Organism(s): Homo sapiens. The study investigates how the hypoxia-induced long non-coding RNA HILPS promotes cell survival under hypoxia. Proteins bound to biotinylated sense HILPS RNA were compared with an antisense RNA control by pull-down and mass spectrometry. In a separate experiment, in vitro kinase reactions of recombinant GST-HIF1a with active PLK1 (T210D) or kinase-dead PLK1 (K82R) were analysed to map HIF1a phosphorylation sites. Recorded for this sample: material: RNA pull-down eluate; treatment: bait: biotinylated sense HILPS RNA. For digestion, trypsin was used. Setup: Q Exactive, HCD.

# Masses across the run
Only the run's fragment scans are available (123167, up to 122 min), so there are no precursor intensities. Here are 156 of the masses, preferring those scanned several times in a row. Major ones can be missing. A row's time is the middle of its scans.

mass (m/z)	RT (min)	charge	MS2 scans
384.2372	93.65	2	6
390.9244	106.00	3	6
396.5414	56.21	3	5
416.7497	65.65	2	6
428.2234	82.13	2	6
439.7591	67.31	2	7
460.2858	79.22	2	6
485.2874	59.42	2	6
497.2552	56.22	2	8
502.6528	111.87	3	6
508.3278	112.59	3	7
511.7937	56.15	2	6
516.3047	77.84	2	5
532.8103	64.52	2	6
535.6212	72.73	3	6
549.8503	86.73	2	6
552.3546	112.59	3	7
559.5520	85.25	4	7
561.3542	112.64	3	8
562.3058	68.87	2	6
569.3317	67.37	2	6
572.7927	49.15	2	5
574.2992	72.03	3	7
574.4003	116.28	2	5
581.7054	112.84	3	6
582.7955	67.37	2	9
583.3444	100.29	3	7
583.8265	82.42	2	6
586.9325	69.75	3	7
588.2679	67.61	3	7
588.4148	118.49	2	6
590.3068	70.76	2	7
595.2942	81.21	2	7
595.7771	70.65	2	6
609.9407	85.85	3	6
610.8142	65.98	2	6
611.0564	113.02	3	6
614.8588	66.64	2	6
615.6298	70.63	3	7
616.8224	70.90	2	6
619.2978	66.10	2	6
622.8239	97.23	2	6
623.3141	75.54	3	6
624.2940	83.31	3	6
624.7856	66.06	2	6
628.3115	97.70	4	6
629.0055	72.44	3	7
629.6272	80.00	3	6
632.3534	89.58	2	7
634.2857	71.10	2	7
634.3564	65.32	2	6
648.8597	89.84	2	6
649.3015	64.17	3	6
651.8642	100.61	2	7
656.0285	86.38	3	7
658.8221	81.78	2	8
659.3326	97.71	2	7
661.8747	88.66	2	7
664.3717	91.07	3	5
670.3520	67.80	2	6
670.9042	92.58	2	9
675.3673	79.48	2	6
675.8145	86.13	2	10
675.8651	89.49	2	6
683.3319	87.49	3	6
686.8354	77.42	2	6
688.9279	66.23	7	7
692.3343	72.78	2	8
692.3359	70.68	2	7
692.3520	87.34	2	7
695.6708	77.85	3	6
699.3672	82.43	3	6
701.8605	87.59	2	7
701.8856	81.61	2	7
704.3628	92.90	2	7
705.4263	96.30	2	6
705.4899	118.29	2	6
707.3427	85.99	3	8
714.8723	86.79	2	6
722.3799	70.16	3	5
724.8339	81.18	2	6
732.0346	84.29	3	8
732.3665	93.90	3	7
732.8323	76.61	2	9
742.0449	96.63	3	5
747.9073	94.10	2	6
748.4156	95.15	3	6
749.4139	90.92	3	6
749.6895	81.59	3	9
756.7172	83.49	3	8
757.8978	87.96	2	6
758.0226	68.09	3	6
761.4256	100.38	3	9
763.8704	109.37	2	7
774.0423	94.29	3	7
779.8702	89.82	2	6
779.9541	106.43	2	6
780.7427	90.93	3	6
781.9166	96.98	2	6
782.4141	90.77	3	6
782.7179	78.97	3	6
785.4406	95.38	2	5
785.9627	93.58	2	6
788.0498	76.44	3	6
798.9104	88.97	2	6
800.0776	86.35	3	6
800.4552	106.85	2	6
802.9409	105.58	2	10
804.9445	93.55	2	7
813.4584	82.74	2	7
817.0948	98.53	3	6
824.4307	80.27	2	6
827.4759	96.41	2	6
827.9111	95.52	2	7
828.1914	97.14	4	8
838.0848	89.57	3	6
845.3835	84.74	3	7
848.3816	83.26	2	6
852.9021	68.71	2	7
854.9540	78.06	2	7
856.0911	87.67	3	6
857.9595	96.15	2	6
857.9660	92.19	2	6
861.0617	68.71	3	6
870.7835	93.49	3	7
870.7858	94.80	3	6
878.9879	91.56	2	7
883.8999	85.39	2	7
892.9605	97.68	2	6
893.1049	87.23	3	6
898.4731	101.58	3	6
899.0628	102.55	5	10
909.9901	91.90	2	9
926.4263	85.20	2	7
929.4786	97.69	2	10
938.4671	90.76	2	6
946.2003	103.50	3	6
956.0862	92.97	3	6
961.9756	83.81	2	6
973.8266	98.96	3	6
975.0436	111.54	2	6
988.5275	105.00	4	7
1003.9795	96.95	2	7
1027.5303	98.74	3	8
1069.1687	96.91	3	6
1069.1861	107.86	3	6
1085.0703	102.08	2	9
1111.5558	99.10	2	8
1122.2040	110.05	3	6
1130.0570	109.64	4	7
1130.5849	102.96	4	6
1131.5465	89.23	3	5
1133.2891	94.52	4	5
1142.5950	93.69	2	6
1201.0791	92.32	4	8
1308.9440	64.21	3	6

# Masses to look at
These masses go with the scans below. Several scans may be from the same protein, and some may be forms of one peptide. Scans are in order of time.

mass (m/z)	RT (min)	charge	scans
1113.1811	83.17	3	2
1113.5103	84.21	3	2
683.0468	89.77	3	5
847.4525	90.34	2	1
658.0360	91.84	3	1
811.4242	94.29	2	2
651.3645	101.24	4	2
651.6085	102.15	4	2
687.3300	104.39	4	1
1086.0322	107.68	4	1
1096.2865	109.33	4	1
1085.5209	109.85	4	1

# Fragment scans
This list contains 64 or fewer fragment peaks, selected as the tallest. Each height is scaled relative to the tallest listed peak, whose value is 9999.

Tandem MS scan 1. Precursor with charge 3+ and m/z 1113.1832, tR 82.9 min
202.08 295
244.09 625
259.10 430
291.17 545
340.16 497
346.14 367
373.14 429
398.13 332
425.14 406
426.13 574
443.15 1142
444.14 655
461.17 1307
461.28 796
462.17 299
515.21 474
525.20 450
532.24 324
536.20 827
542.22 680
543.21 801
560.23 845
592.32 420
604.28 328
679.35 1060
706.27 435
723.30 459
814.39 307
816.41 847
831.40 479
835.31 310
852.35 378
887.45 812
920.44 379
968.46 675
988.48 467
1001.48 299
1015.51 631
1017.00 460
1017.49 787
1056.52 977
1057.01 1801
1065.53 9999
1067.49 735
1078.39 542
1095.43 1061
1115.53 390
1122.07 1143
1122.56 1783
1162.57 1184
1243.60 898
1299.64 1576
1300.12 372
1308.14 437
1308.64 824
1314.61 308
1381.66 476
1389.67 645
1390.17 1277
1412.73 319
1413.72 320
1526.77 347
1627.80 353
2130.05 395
Identified fragments: {"291.17": "y3 +GSK", "461.28": "y5 +GL", "592.32": "y6 +M", "679.35": "y7 +S", "816.41": "y8 +H", "887.45": "y9 +A", "1015.51": "y10 +Q", "1162.57": "y11 +F", "1299.64": "y12 +H", "1412.73": "y13 +L", "1526.77": "y14 +N", "1627.80": "y15 +T", "988.48": "y18²⁺ +GQY", "1017.00": "y19²⁺ +G", "2130.05": "y20 +P", "1065.53": "y20²⁺", "1122.07": "y21²⁺ +I", "1243.60": "y23²⁺ +NE", "1308.14": "y24²⁺ +E", "1389.67": "y25²⁺ +Y", "259.10": "b3 +SGN", "346.14": "b4 +S", "461.17": "b5 +D", "560.23": "b6 +V", "723.30": "b7 +Y", "852.35": "b8 +E", "1095.43": "b10 +NE", "1056.52": "y20-H2O²⁺", "1057.01": "y20-NH3²⁺", "443.15": "b5-H2O", "444.14": "b5-NH3", "542.22": "b6-H2O", "543.21": "b6-NH3", "706.27": "b7-NH3", "835.31": "b8-NH3", "1078.39": "b10-NH3", "532.24": "a6", "202.08": "NS internal", "244.09": "EN internal", "340.16": "PGGQ internal", "373.14": "ENE internal", "536.20": "YENE internal", "604.28": "PGGQYT internal", "1017.49": "y19²⁺ iso1", "1122.56": "y21²⁺ iso1", "1308.64": "y24²⁺ iso1", "1390.17": "y25²⁺ iso1", "1413.72": "y13 iso1"}
First choice: SGNSDVYENEIPGGQYTNLHFQAHSMGLGSK (confidence 99%)

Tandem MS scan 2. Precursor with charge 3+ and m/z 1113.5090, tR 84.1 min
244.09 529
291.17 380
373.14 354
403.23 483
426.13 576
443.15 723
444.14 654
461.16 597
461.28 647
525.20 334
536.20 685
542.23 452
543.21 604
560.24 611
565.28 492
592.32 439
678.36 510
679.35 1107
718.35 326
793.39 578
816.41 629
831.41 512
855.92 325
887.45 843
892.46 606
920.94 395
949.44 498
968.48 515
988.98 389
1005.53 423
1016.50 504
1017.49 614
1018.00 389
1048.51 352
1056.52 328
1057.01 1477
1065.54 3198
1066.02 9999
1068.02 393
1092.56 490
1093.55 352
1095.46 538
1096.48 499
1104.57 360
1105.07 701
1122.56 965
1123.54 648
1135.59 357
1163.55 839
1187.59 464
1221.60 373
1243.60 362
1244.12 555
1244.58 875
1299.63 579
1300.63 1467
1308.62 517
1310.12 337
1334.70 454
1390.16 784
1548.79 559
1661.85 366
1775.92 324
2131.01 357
Relative to scan 1, this peptide measures about 0.98 Da heavier. Recurring here: scan 1's b5, b6, y3, y5, y6, y7, y8 and y9. Moved by the same mass, divided by the ion's charge: scan 1's y10 to 1016.50, y11 to 1163.55, y12 to 1300.63, y18²⁺ to 988.98, y19²⁺ to 1017.49.
Identified fragments: {"291.17": "y3 +GSK", "461.28": "y5 +GL", "592.32": "y6 +M", "679.35": "y7 +S", "816.41": "y8 +H", "887.45": "y9 +A", "1016.50": "y10 +Q[Deamidated]", "1163.55": "y11 +F", "1300.63": "y12 +H", "988.98": "y18²⁺", "1017.49": "y19²⁺ +G", "2131.01": "y20 +P", "1066.02": "y20²⁺", "1122.56": "y21²⁺ +I", "1244.12": "y23²⁺ +NE", "1308.62": "y24²⁺ +E", "1390.16": "y25²⁺ +Y", "461.16": "b5", "560.24": "b6 +V", "1057.01": "y20-H2O²⁺", "1299.63": "y24-H2O²⁺", "443.15": "b5-H2O", "444.14": "b5-NH3", "542.23": "b6-H2O", "543.21": "b6-NH3", "244.09": "EN internal", "373.14": "ENE internal"}
First choice: SGNSDVYENEIPGGQYTNLHFQ[Deamidated]AHSMGLGSK (confidence 99%)

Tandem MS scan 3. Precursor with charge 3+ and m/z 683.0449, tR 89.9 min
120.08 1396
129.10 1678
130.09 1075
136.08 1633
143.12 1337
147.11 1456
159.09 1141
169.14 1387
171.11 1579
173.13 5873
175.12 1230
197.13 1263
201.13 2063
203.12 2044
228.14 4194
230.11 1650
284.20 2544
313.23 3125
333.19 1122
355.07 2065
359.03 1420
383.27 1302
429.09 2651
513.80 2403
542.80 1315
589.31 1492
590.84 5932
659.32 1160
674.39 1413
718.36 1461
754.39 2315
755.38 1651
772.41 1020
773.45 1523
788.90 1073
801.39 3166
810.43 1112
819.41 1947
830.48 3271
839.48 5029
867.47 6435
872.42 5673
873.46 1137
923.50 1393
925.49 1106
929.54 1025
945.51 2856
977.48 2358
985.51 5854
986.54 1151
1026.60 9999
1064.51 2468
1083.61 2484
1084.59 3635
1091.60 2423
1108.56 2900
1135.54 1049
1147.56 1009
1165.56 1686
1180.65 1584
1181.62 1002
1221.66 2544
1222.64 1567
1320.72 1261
Identified fragments: {"147.11": "y1 +K", "873.46": "y7", "986.54": "y8 +L", "1083.61": "y9 +P", "1180.65": "y10 +P", "590.84": "y10²⁺", "754.39": "b8", "867.47": "b9 +L", "129.10": "y1-H2O", "130.09": "y1-NH3", "201.13": "a2", "839.48": "a9"}
First choice: VEGRPGASLPPLDLQALE[Carbamidomethyl]K (confidence 20%); else VEGRPGASLPPLD[Carbamidomethyl]LQALEK (confidence 20%); else other (confidence 60%)
These differ only in where the modification sits.

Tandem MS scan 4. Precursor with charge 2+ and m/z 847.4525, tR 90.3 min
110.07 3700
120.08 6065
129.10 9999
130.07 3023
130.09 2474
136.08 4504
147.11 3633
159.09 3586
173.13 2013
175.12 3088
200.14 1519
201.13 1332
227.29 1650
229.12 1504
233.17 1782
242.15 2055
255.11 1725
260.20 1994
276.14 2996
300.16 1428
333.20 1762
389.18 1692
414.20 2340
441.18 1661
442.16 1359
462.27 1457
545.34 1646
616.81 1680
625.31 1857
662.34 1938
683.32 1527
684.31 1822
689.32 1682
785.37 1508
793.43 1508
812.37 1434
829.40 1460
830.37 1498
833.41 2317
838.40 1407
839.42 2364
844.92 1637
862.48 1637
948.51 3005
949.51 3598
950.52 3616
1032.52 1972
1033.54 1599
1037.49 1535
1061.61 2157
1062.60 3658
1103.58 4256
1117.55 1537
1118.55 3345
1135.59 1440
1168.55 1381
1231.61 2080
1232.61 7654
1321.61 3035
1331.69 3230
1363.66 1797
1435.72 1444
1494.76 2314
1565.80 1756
Identified fragments: {"147.11": "y1 +K", "260.20": "y2 +I", "545.34": "y5 +GDL", "1032.52": "y9", "1103.58": "y10 +A", "1232.61": "y11 +E", "616.81": "y11²⁺", "1331.69": "y12 +V", "1494.76": "y13 +Y", "1565.80": "y14 +A", "200.14": "b2 +KA", "462.27": "b4 +YV", "662.34": "b6 +EA", "1321.61": "b12", "129.10": "y1-H2O", "130.09": "y1-NH3", "136.08": "immonium Y"}
First choice: KAYVEANQ[Deamidated]MLGDLIK (confidence 60%); else KAYVEAN[Deamidated]QMLGDLIK (confidence 30%)
These differ only in where the modification sits.

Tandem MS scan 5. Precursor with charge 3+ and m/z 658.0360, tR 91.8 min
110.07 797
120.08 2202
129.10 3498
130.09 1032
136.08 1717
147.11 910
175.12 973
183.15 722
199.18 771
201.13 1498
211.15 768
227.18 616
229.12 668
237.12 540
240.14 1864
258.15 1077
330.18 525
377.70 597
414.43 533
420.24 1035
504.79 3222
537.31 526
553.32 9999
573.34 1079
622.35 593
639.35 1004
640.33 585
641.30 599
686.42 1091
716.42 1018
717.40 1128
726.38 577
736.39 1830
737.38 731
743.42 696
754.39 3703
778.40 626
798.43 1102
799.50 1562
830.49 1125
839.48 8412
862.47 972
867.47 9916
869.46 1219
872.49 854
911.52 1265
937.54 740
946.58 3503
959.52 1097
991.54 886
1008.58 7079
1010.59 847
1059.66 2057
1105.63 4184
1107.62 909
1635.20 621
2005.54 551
Identified fragments: {"147.11": "y1 +K", "258.15": "y2 +E[Dehydrated]", "798.43": "y7", "911.52": "y8 +L", "1008.58": "y9 +P", "504.79": "y9²⁺", "1105.63": "y10 +P", "553.32": "y10²⁺", "717.40": "y14²⁺", "872.49": "y17²⁺ +GRP", "229.12": "b2 +VE", "754.39": "b8", "377.70": "b8²⁺", "867.47": "b9 +L", "129.10": "y1-H2O", "130.09": "y1-NH3", "240.14": "y2-H2O", "991.54": "y9-NH3", "201.13": "a2", "839.48": "a9", "183.15": "LP-CO internal", "211.15": "LP internal"}
First choice: VEGRPGASLPPLDLQALE[Dehydrated]K (confidence 80%); else VEGRPGASLPPLD[Dehydrated]LQALEK (confidence 10%)
These differ only in where the modification sits.

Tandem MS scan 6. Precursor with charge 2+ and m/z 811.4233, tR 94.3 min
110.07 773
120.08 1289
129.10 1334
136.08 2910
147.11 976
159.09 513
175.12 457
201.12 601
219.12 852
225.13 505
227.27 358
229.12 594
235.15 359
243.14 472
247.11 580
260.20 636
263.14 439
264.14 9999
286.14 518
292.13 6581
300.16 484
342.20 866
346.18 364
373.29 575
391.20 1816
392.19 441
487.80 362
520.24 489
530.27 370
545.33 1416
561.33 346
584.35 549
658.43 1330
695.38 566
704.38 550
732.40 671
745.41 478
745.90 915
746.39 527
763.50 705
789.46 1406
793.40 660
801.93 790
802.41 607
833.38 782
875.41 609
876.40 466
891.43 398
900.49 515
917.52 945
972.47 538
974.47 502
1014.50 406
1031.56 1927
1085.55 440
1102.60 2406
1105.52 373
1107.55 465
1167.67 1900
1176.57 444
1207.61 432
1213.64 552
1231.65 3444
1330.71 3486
Identified fragments: {"147.11": "y1 +K", "260.20": "y2 +I", "373.29": "y3 +L", "545.33": "y5 +GD", "658.43": "y6 +L", "789.46": "y7 +M", "917.52": "y8 +Q", "1031.56": "y9 +N", "1102.60": "y10 +A", "1231.65": "y11 +E", "1330.71": "y12 +V", "292.13": "b2 +[Carbamidomethyl]-AY", "391.20": "b3 +V", "520.24": "b4 +E", "833.38": "b7 +ANQ", "129.10": "y1-H2O", "900.49": "y8-NH3", "1213.64": "y11-H2O", "264.14": "a2", "802.41": "parent-H2O²⁺", "201.12": "VE-CO internal", "229.12": "VE internal", "235.15": "YV-CO internal", "263.14": "YV internal", "286.14": "LGD internal", "300.16": "VEA internal", "342.20": "DLI internal", "136.08": "immonium Y"}
First choice: [Carbamidomethyl]-AYVEANQMLGDLIK (confidence 70%); else other (confidence 30%)

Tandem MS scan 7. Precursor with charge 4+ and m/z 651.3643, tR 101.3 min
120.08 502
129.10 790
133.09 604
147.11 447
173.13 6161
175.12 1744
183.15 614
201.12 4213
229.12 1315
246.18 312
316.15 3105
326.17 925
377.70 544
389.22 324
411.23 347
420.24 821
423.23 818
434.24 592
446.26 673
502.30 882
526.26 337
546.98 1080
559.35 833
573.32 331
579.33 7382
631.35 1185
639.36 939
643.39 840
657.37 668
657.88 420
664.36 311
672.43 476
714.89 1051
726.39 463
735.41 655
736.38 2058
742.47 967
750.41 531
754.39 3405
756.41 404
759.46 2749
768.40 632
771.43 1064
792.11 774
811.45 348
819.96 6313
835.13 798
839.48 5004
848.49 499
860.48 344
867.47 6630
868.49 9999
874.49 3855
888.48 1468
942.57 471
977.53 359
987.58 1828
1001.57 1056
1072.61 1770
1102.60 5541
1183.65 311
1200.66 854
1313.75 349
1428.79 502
Identified fragments: {"175.12": "y1 +R", "389.22": "y3 +VD", "502.30": "y4 +L", "631.35": "y5 +E", "888.48": "y7 +EK", "1001.57": "y8 +L", "1072.61": "y9 +A", "1200.66": "y10 +Q", "1313.75": "y11 +L", "1428.79": "y12 +D", "714.89": "y12²⁺", "771.43": "y13²⁺ +L", "819.96": "y14²⁺ +P", "546.98": "y14³⁺", "868.49": "y15²⁺ +P", "579.33": "y15³⁺", "792.11": "y22³⁺", "835.13": "y23³⁺ +E", "229.12": "b2 +VE", "754.39": "b8", "377.70": "b8²⁺", "867.47": "b9 +L", "434.24": "b9²⁺", "1183.65": "y10-NH3", "811.45": "y14-NH3²⁺", "736.38": "b8-H2O", "201.12": "a2", "726.39": "a8", "839.48": "a9", "326.17": "PLD internal", "423.23": "PPLD internal"}
First choice: VEGRPGASLPPLDLQALEKELVDR (confidence 99%)
Likely also present: SLDLDSIIAEVK/2 at m/z 651.86, with y1 147.11, y2 246.18, b3 316.15, y4 446.26, y5 559.35, y6 672.43, y8 874.49, y9 987.58, y10 1102.60

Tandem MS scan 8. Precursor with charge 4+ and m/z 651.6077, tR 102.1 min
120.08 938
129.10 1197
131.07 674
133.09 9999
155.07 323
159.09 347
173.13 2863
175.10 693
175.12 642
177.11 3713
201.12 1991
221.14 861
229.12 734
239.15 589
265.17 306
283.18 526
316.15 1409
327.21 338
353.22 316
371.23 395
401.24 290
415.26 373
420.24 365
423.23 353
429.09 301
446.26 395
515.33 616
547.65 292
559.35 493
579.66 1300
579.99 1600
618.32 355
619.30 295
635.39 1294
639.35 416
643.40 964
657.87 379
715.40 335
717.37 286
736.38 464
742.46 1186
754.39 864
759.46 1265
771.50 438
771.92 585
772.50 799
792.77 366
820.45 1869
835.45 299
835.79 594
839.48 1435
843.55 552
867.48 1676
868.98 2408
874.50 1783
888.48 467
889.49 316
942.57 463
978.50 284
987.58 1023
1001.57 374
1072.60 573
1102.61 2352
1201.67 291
Compared with scan 7, this peptide measures about 0.97 Da heavier. Shared peaks include that scan's b2, b8, b9, y1, y7, y8 and y9. Moved by the same mass, divided by the ion's charge: scan 7's y12²⁺ to 715.40, y13²⁺ to 771.92, y14²⁺ to 820.45, y15²⁺ to 868.98, y15³⁺ to 579.66.
Identified fragments: {"175.12": "y1 +R", "759.46": "y6", "888.48": "y7 +E", "1001.57": "y8 +L", "1072.60": "y9 +A", "1201.67": "y10 +Q[Deamidated]", "657.87": "y11²⁺ +L", "715.40": "y12²⁺ +D", "771.92": "y13²⁺ +L", "820.45": "y14²⁺ +P", "868.98": "y15²⁺ +P", "579.66": "y15³⁺", "835.45": "y23³⁺", "229.12": "b2 +VE", "754.39": "b8", "867.48": "b9 +L", "736.38": "b8-H2O", "201.12": "a2", "839.48": "a9", "371.23": "LEK internal", "423.23": "PPLD internal", "579.99": "y15³⁺ iso1"}
First choice: VEGRPGASLPPLDLQ[Deamidated]ALEKELVDR (confidence 90%)

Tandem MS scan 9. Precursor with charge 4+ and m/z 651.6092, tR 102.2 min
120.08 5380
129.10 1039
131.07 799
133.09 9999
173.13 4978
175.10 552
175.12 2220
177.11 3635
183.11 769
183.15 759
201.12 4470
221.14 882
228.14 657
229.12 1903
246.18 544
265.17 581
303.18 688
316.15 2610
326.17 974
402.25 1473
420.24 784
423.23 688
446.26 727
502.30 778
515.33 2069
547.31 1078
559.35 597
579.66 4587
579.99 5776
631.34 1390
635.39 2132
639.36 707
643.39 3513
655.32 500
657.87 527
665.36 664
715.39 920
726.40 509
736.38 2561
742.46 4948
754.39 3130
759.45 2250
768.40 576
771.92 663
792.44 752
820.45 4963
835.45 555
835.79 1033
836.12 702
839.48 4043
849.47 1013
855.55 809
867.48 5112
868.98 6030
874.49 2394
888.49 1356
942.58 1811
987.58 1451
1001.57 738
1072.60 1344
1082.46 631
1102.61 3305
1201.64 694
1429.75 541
Same precursor as scan 8 and at about the same time. The peaks in common include scan 8's y10, y11²⁺, y12²⁺, y13²⁺, y14²⁺, y15²⁺, y15³⁺ and y23³⁺.
Identified fragments: {"175.12": "y1 +R", "502.30": "y4 +LVD", "631.34": "y5 +E", "759.45": "y6 +K", "888.49": "y7 +E", "1001.57": "y8 +L", "1072.60": "y9 +A", "1201.64": "y10 +Q[Deamidated]", "657.87": "y11²⁺ +L", "1429.75": "y12 +D", "715.39": "y12²⁺", "771.92": "y13²⁺ +L", "820.45": "y14²⁺ +P", "547.31": "y14³⁺", "868.98": "y15²⁺ +P", "579.66": "y15³⁺", "792.44": "y22³⁺", "835.45": "y23³⁺ +E", "229.12": "b2 +VE", "754.39": "b8", "867.48": "b9 +L", "736.38": "b8-H2O", "849.47": "b9-H2O", "201.12": "a2", "839.48": "a9", "326.17": "PLD internal", "423.23": "PPLD internal", "579.99": "y15³⁺ iso1", "835.79": "y23³⁺ iso1"}
First choice: VEGRPGASLPPLDLQ[Deamidated]ALEKELVDR (confidence 98%)

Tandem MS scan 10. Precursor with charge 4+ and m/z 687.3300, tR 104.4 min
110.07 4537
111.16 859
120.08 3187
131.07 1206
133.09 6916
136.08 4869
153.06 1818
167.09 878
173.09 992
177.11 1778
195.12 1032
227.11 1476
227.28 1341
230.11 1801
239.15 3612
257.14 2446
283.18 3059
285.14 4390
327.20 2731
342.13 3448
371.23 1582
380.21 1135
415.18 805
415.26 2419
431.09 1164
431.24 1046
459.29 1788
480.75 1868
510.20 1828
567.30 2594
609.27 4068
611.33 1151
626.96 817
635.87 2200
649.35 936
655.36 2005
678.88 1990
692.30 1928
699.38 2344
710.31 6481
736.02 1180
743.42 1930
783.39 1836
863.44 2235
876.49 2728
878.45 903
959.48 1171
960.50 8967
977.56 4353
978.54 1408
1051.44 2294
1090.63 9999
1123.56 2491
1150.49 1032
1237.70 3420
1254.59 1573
Identified fragments: {"431.24": "y3 +HFK", "649.35": "y5 +FA", "863.44": "y7 +DV", "960.50": "y8 +P", "480.75": "y8²⁺", "1123.56": "y9 +Y", "1254.59": "y10 +M", "510.20": "b4", "609.27": "b5 +V", "710.31": "b6 +T", "1051.44": "b9 +PED", "1150.49": "b10 +V", "692.30": "b6-H2O", "167.09": "a1", "230.11": "SAA internal", "342.13": "PED internal", "371.23": "VLSA internal", "415.18": "GEEV internal", "110.07": "immonium H", "120.08": "immonium F", "136.08": "immonium Y"}
First choice: [Carbamidomethyl]-HGEEVTPEDVLSAAMYPDVFAHFK (confidence 15%); else H[Carbamidomethyl]GEEVTPEDVLSAAMYPDVFAHFK (confidence 10%); else HGE[Carbamidomethyl]EVTPEDVLSAAMYPDVFAHFK (confidence 5%); else HGEE[Carbamidomethyl]VTPEDVLSAAMYPDVFAHFK (confidence 5%); else other (confidence 65%)
These differ only in where the modification sits.

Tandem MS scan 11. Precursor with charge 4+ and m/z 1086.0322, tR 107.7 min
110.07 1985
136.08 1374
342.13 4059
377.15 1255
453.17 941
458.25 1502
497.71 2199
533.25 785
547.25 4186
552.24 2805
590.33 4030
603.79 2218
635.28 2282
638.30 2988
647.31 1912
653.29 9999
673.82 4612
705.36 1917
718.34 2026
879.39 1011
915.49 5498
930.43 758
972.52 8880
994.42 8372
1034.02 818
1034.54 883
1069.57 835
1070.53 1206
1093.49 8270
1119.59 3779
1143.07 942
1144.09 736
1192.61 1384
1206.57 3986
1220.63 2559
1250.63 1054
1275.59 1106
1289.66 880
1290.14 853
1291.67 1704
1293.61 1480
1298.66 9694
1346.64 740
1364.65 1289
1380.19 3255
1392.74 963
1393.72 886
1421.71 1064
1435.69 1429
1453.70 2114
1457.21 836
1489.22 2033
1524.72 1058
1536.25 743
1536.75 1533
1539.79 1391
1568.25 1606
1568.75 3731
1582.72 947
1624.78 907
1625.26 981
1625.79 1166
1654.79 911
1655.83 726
Identified fragments: {"590.33": "y5", "705.36": "y6 +D", "915.49": "y8 +PL", "458.25": "y8²⁺", "972.52": "y9 +G", "1119.59": "y10 +F", "1220.63": "y11 +T", "1291.67": "y12 +A", "1392.74": "y13 +T", "1539.79": "y14 +F", "1654.79": "y15 +D", "1034.02": "y18²⁺ +HFK", "1143.07": "y20²⁺ +FA", "1192.61": "y21²⁺ +V", "1298.66": "y23²⁺ +PD", "1380.19": "y24²⁺ +Y", "1453.70": "y25²⁺ +M[Oxidation]", "1489.22": "y26²⁺ +A", "1524.72": "y27²⁺ +A", "1568.25": "y28²⁺ +S", "1624.78": "y29²⁺ +L", "453.17": "b4", "552.24": "b5 +V", "653.29": "b6 +T", "879.39": "b8 +PE", "994.42": "b9 +D", "497.71": "b9²⁺", "1093.49": "b10 +V", "547.25": "b10²⁺", "1206.57": "b11 +L", "603.79": "b11²⁺", "1293.61": "b12 +S", "647.31": "b12²⁺", "1364.65": "b13 +A", "1435.69": "b14 +A", "718.34": "b14²⁺", "1582.72": "b15 +M[Oxidation]", "1289.66": "y23-H2O²⁺", "1290.14": "y23-NH3²⁺", "1421.71": "y25-CH4SO²⁺", "1536.25": "y28-CH4SO²⁺", "635.28": "b6-H2O", "1275.59": "b12-H2O", "638.30": "b12-H2O²⁺", "1346.64": "b13-H2O", "673.82": "b13-H2O²⁺", "342.13": "PED internal", "377.15": "SAAM[Oxidation] internal", "110.07": "immonium H", "136.08": "immonium Y", "1536.75": "y28-CH4SO²⁺ iso1", "1568.75": "y28²⁺ iso1"}
First choice: HGEEVTPEDVLSAAM[Oxidation]YPDVFAHFKDFTATFGPLDSLNTR (confidence 90%)

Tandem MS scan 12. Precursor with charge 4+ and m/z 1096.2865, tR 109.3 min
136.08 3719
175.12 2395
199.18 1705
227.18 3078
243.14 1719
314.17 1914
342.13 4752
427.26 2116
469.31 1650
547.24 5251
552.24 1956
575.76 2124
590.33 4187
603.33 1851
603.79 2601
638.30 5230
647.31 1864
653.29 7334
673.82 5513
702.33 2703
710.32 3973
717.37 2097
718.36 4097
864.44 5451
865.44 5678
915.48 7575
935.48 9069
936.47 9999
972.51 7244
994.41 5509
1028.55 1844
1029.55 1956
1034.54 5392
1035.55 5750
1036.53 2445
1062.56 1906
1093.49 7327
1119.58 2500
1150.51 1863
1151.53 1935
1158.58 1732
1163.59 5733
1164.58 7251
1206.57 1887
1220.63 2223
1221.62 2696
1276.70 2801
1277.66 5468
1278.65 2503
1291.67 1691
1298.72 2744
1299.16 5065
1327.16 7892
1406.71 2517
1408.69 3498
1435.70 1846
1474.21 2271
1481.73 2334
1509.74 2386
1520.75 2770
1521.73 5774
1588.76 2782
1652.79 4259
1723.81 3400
Identified fragments: {"175.12": "y1 +R", "590.33": "y5", "915.48": "y8 +PLD", "972.51": "y9 +G", "1119.58": "y10 +F", "1220.63": "y11 +T", "1291.67": "y12 +A", "1278.65": "y22²⁺", "1327.16": "y23²⁺ +P", "1408.69": "y24²⁺ +Y", "1474.21": "y25²⁺ +M", "1509.74": "y26²⁺ +A", "1588.76": "y28²⁺ +SA", "552.24": "b5", "653.29": "b6 +T", "994.41": "b9 +PED", "1093.49": "b10 +V", "547.24": "b10²⁺", "1206.57": "b11 +L", "603.79": "b11²⁺", "647.31": "b12²⁺ +S", "638.30": "b12-H2O²⁺", "673.82": "b13-H2O²⁺", "342.13": "PED internal", "136.08": "immonium Y"}
First choice: HGEEVTPEDVLSAAMYPDVFAH[Carbamidomethyl]FKDFTATFGPLDSLNTR (confidence 20%); else HGEEVTPEDVLSAAMYPDVFAHFK[Carbamidomethyl]DFTATFGPLDSLNTR (confidence 5%); else HGEEVTPEDVLSAAMYPDVFAHFKD[Carbamidomethyl]FTATFGPLDSLNTR (confidence 5%); else HGEEVTPEDVLSAAMYPD[Carbamidomethyl]VFAHFKDFTATFGPLDSLNTR (confidence 5%); else other (confidence 65%)
These differ only in where the modification sits.

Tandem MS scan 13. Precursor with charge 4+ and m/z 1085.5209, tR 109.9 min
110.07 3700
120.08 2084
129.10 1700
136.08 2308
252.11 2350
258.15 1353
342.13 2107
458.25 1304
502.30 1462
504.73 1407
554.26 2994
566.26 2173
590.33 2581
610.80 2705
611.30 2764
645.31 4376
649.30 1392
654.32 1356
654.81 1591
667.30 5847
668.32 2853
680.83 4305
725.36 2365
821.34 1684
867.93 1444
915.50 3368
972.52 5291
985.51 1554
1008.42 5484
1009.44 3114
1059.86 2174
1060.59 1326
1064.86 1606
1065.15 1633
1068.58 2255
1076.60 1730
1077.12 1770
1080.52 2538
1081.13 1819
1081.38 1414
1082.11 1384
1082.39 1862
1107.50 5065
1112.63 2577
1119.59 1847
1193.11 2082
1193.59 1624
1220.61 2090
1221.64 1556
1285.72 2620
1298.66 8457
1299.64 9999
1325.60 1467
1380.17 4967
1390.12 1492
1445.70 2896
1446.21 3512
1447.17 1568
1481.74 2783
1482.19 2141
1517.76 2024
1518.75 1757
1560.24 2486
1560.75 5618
Identified fragments: {"590.33": "y5", "915.50": "y8 +PLD", "458.25": "y8²⁺", "972.52": "y9 +G", "1119.59": "y10 +F", "1220.61": "y11 +T", "1298.66": "y23²⁺", "1380.17": "y24²⁺ +Y", "1445.70": "y25²⁺ +M", "566.26": "b5", "667.30": "b6 +T", "1008.42": "b9 +PED", "504.73": "b9²⁺", "1107.50": "b10 +V", "554.26": "b10²⁺", "610.80": "b11²⁺ +L", "654.32": "b12²⁺ +S", "725.36": "b14²⁺ +AA", "1560.24": "b28²⁺", "649.30": "b6-H2O", "645.31": "b12-H2O²⁺", "680.83": "b13-H2O²⁺", "342.13": "PED internal", "110.07": "immonium H", "120.08": "immonium F", "136.08": "immonium Y", "611.30": "b11²⁺ iso1", "1560.75": "b28²⁺ iso1"}
First choice: HGE[Methyl]EVTPEDVLSAAMYPDVFAHFKDFTATFGPLDSLNTR (confidence 20%); else HGEE[Methyl]VTPEDVLSAAMYPDVFAHFKDFTATFGPLDSLNTR (confidence 20%); else other (confidence 60%)
These differ only in where the modification sits.

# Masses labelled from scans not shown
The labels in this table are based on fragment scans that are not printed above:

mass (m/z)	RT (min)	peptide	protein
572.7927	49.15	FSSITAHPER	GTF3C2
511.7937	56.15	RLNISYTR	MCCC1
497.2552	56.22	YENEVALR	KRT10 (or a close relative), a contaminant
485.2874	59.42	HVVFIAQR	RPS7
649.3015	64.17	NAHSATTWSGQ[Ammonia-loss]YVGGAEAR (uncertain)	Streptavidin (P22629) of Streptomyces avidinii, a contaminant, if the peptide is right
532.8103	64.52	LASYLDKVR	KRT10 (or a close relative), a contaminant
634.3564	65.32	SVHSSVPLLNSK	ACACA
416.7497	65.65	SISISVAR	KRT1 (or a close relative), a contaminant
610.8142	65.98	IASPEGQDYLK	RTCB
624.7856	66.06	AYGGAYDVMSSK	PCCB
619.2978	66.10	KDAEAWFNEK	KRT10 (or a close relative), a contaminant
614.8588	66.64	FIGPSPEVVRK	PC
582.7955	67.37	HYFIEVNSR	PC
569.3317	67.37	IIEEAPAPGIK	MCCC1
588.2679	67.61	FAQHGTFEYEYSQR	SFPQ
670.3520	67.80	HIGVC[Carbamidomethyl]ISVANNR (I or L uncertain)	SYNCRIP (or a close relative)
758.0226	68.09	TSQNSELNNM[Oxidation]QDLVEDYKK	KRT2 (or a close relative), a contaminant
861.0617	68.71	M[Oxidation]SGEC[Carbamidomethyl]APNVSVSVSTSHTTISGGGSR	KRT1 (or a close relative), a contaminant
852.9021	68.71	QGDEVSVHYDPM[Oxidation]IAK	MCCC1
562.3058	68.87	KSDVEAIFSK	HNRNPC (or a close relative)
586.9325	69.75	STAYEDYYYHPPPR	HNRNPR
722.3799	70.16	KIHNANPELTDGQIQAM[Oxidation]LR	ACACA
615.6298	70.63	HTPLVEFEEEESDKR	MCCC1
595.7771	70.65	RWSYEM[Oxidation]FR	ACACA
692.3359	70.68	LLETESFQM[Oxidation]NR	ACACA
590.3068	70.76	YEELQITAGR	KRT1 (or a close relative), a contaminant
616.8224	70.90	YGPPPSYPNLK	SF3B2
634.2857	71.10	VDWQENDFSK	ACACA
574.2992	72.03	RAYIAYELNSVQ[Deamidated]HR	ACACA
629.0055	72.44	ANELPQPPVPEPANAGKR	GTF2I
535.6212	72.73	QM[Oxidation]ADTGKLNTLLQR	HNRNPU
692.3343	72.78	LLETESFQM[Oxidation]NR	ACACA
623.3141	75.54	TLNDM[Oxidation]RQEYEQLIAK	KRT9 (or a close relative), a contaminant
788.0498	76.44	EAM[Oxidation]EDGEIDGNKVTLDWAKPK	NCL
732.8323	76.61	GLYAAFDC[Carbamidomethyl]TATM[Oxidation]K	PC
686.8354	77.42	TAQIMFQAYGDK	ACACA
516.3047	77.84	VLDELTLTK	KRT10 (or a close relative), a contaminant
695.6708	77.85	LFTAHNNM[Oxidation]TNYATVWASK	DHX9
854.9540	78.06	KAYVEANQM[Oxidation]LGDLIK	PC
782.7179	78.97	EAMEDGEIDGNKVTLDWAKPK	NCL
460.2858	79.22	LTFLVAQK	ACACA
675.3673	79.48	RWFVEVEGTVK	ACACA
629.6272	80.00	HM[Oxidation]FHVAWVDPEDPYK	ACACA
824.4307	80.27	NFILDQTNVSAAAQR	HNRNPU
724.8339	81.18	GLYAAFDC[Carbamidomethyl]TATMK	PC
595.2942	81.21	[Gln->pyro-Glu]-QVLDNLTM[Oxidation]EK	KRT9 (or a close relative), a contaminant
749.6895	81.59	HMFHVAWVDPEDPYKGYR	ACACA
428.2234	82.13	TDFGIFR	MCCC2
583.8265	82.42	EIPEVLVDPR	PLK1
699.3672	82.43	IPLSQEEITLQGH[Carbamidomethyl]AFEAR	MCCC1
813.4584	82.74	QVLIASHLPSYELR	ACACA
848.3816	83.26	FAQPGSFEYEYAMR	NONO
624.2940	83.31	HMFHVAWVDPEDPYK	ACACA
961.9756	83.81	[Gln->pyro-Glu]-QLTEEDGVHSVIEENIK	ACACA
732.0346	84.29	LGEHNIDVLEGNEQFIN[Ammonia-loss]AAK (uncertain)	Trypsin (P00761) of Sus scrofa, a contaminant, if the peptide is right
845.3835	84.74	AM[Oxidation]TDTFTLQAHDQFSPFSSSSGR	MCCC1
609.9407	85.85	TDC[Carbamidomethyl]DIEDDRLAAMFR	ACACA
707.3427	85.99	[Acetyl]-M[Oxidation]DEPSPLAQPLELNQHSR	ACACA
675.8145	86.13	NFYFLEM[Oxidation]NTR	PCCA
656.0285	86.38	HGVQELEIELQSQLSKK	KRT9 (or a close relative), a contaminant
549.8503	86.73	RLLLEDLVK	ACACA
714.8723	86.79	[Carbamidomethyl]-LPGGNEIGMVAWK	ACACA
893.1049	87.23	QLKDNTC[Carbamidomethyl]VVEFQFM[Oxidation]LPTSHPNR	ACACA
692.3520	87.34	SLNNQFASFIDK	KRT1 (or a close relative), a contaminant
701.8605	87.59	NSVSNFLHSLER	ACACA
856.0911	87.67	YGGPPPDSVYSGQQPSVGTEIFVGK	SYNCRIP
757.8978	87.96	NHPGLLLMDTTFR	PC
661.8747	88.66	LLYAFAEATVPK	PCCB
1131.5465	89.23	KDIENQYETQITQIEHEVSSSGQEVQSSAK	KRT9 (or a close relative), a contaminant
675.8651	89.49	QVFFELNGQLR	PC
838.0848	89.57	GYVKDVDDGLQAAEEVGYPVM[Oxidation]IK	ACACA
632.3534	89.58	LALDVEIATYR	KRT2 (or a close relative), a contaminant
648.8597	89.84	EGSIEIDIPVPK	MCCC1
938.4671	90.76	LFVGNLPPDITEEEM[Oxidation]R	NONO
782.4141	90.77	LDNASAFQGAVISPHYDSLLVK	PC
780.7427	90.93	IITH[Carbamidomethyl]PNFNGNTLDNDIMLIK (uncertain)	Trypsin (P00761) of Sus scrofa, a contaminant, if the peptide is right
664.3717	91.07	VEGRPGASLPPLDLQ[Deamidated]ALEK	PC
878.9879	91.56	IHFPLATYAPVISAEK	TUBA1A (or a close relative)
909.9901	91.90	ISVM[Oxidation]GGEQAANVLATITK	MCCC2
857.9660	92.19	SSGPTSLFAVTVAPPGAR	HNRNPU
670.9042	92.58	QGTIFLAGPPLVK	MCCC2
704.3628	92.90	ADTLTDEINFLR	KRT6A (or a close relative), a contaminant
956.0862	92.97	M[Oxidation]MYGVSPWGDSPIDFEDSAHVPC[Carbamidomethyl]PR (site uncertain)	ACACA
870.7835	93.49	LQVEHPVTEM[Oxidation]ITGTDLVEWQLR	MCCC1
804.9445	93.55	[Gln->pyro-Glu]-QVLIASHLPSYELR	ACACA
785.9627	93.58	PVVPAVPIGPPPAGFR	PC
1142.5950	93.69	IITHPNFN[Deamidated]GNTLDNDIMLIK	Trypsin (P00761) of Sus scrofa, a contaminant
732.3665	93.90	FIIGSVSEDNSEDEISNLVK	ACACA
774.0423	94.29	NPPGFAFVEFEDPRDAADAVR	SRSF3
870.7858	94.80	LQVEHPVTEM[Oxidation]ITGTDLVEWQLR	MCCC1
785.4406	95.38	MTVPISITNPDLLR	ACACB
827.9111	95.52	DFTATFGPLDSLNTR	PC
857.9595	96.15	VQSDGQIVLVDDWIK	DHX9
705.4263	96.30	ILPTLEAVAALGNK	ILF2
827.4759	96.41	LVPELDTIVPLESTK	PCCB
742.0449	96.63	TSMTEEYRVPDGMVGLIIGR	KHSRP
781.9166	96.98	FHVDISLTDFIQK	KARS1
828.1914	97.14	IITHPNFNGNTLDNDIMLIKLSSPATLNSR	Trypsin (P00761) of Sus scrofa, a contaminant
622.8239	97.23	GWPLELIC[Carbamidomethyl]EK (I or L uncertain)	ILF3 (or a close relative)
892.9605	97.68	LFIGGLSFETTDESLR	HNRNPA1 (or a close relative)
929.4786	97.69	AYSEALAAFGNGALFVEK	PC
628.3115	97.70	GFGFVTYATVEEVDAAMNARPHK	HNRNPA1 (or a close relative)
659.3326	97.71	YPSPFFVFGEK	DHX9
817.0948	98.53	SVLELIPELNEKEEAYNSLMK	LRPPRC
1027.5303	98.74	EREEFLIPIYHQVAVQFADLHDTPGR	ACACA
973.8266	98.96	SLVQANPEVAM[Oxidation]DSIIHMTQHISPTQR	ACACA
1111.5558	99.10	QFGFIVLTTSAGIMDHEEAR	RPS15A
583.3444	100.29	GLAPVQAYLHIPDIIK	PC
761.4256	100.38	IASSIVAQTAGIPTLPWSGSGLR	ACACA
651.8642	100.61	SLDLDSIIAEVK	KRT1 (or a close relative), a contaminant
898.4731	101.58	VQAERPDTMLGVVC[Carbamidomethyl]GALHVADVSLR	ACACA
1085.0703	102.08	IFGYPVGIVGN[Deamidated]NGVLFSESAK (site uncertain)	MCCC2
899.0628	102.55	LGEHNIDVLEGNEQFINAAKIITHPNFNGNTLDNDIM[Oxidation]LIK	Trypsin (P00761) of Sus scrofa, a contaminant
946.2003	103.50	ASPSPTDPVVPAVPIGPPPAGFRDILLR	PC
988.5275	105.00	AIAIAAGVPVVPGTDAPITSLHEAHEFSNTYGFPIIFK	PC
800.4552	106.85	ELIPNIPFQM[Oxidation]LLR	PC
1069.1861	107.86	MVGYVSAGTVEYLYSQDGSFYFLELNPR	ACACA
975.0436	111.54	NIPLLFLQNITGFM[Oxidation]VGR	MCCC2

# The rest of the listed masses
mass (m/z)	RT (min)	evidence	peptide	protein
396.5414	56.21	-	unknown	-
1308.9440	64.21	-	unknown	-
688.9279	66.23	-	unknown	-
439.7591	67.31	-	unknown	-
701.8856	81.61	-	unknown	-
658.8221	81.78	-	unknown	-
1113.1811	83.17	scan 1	SGNSDVYENEIPGGQYTNLHFQAHSMGLGSK	PC
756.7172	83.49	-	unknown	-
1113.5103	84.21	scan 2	SGNSDVYENEIPGGQYTNLHFQ[Deamidated]AHSMGLGSK	PC
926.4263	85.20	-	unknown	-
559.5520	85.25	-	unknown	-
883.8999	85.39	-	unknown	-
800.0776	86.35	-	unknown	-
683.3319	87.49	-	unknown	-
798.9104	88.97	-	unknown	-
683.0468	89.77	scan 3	VEGRPGASLPPLDLQALE[Carbamidomethyl]K (only a guess)	PC, if the peptide is right
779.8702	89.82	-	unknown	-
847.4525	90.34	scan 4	KAYVEANQ[Deamidated]MLGDLIK (site uncertain)	PC
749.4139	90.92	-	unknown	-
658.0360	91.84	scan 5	VEGRPGASLPPLDLQALE[Dehydrated]K (site uncertain)	PC
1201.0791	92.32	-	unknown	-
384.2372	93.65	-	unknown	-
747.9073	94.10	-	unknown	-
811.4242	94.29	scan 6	[Carbamidomethyl]-AYVEANQMLGDLIK (uncertain)	PC, if the peptide is right
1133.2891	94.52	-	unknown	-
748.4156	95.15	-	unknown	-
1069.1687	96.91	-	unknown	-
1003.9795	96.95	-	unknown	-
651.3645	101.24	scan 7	VEGRPGASLPPLDLQALEKELVDR	PC
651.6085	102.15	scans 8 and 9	VEGRPGASLPPLDLQ[Deamidated]ALEKELVDR	PC
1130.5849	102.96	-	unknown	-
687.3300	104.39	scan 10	[Carbamidomethyl]-HGEEVTPEDVLSAAMYPDVFAHFK (only a guess)	PC, if the peptide is right
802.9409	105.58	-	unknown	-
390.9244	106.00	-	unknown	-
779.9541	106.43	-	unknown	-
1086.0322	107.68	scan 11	HGEEVTPEDVLSAAM[Oxidation]YPDVFAHFKDFTATFGPLDSLNTR	PC
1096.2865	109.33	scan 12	HGEEVTPEDVLSAAMYPDVFAH[Carbamidomethyl]FKDFTATFGPLDSLNTR (only a guess)	PC, if the peptide is right
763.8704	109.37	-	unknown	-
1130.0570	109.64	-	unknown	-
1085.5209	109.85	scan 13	HGE[Methyl]EVTPEDVLSAAMYPDVFAHFKDFTATFGPLDSLNTR (only a guess)	PC, if the peptide is right
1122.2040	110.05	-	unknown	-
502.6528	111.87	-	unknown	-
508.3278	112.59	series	likely an ethoxylated polymer, in a series with steps of C2H4O	-
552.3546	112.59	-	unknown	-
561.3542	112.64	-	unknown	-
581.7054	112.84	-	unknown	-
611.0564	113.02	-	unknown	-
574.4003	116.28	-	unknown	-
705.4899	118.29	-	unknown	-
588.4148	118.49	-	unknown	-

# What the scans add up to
- Scans 1, 2, 4, 5, 7, 8, 9 and 11: 5 peptides of Pyruvate carboxylase, mitochondrial (PC, P11498). These scans cover residues 856-886, 892-906 and 974-1036 of its 1178 residues. Scans 3, 6, 10, 12 and 13 may belong here too.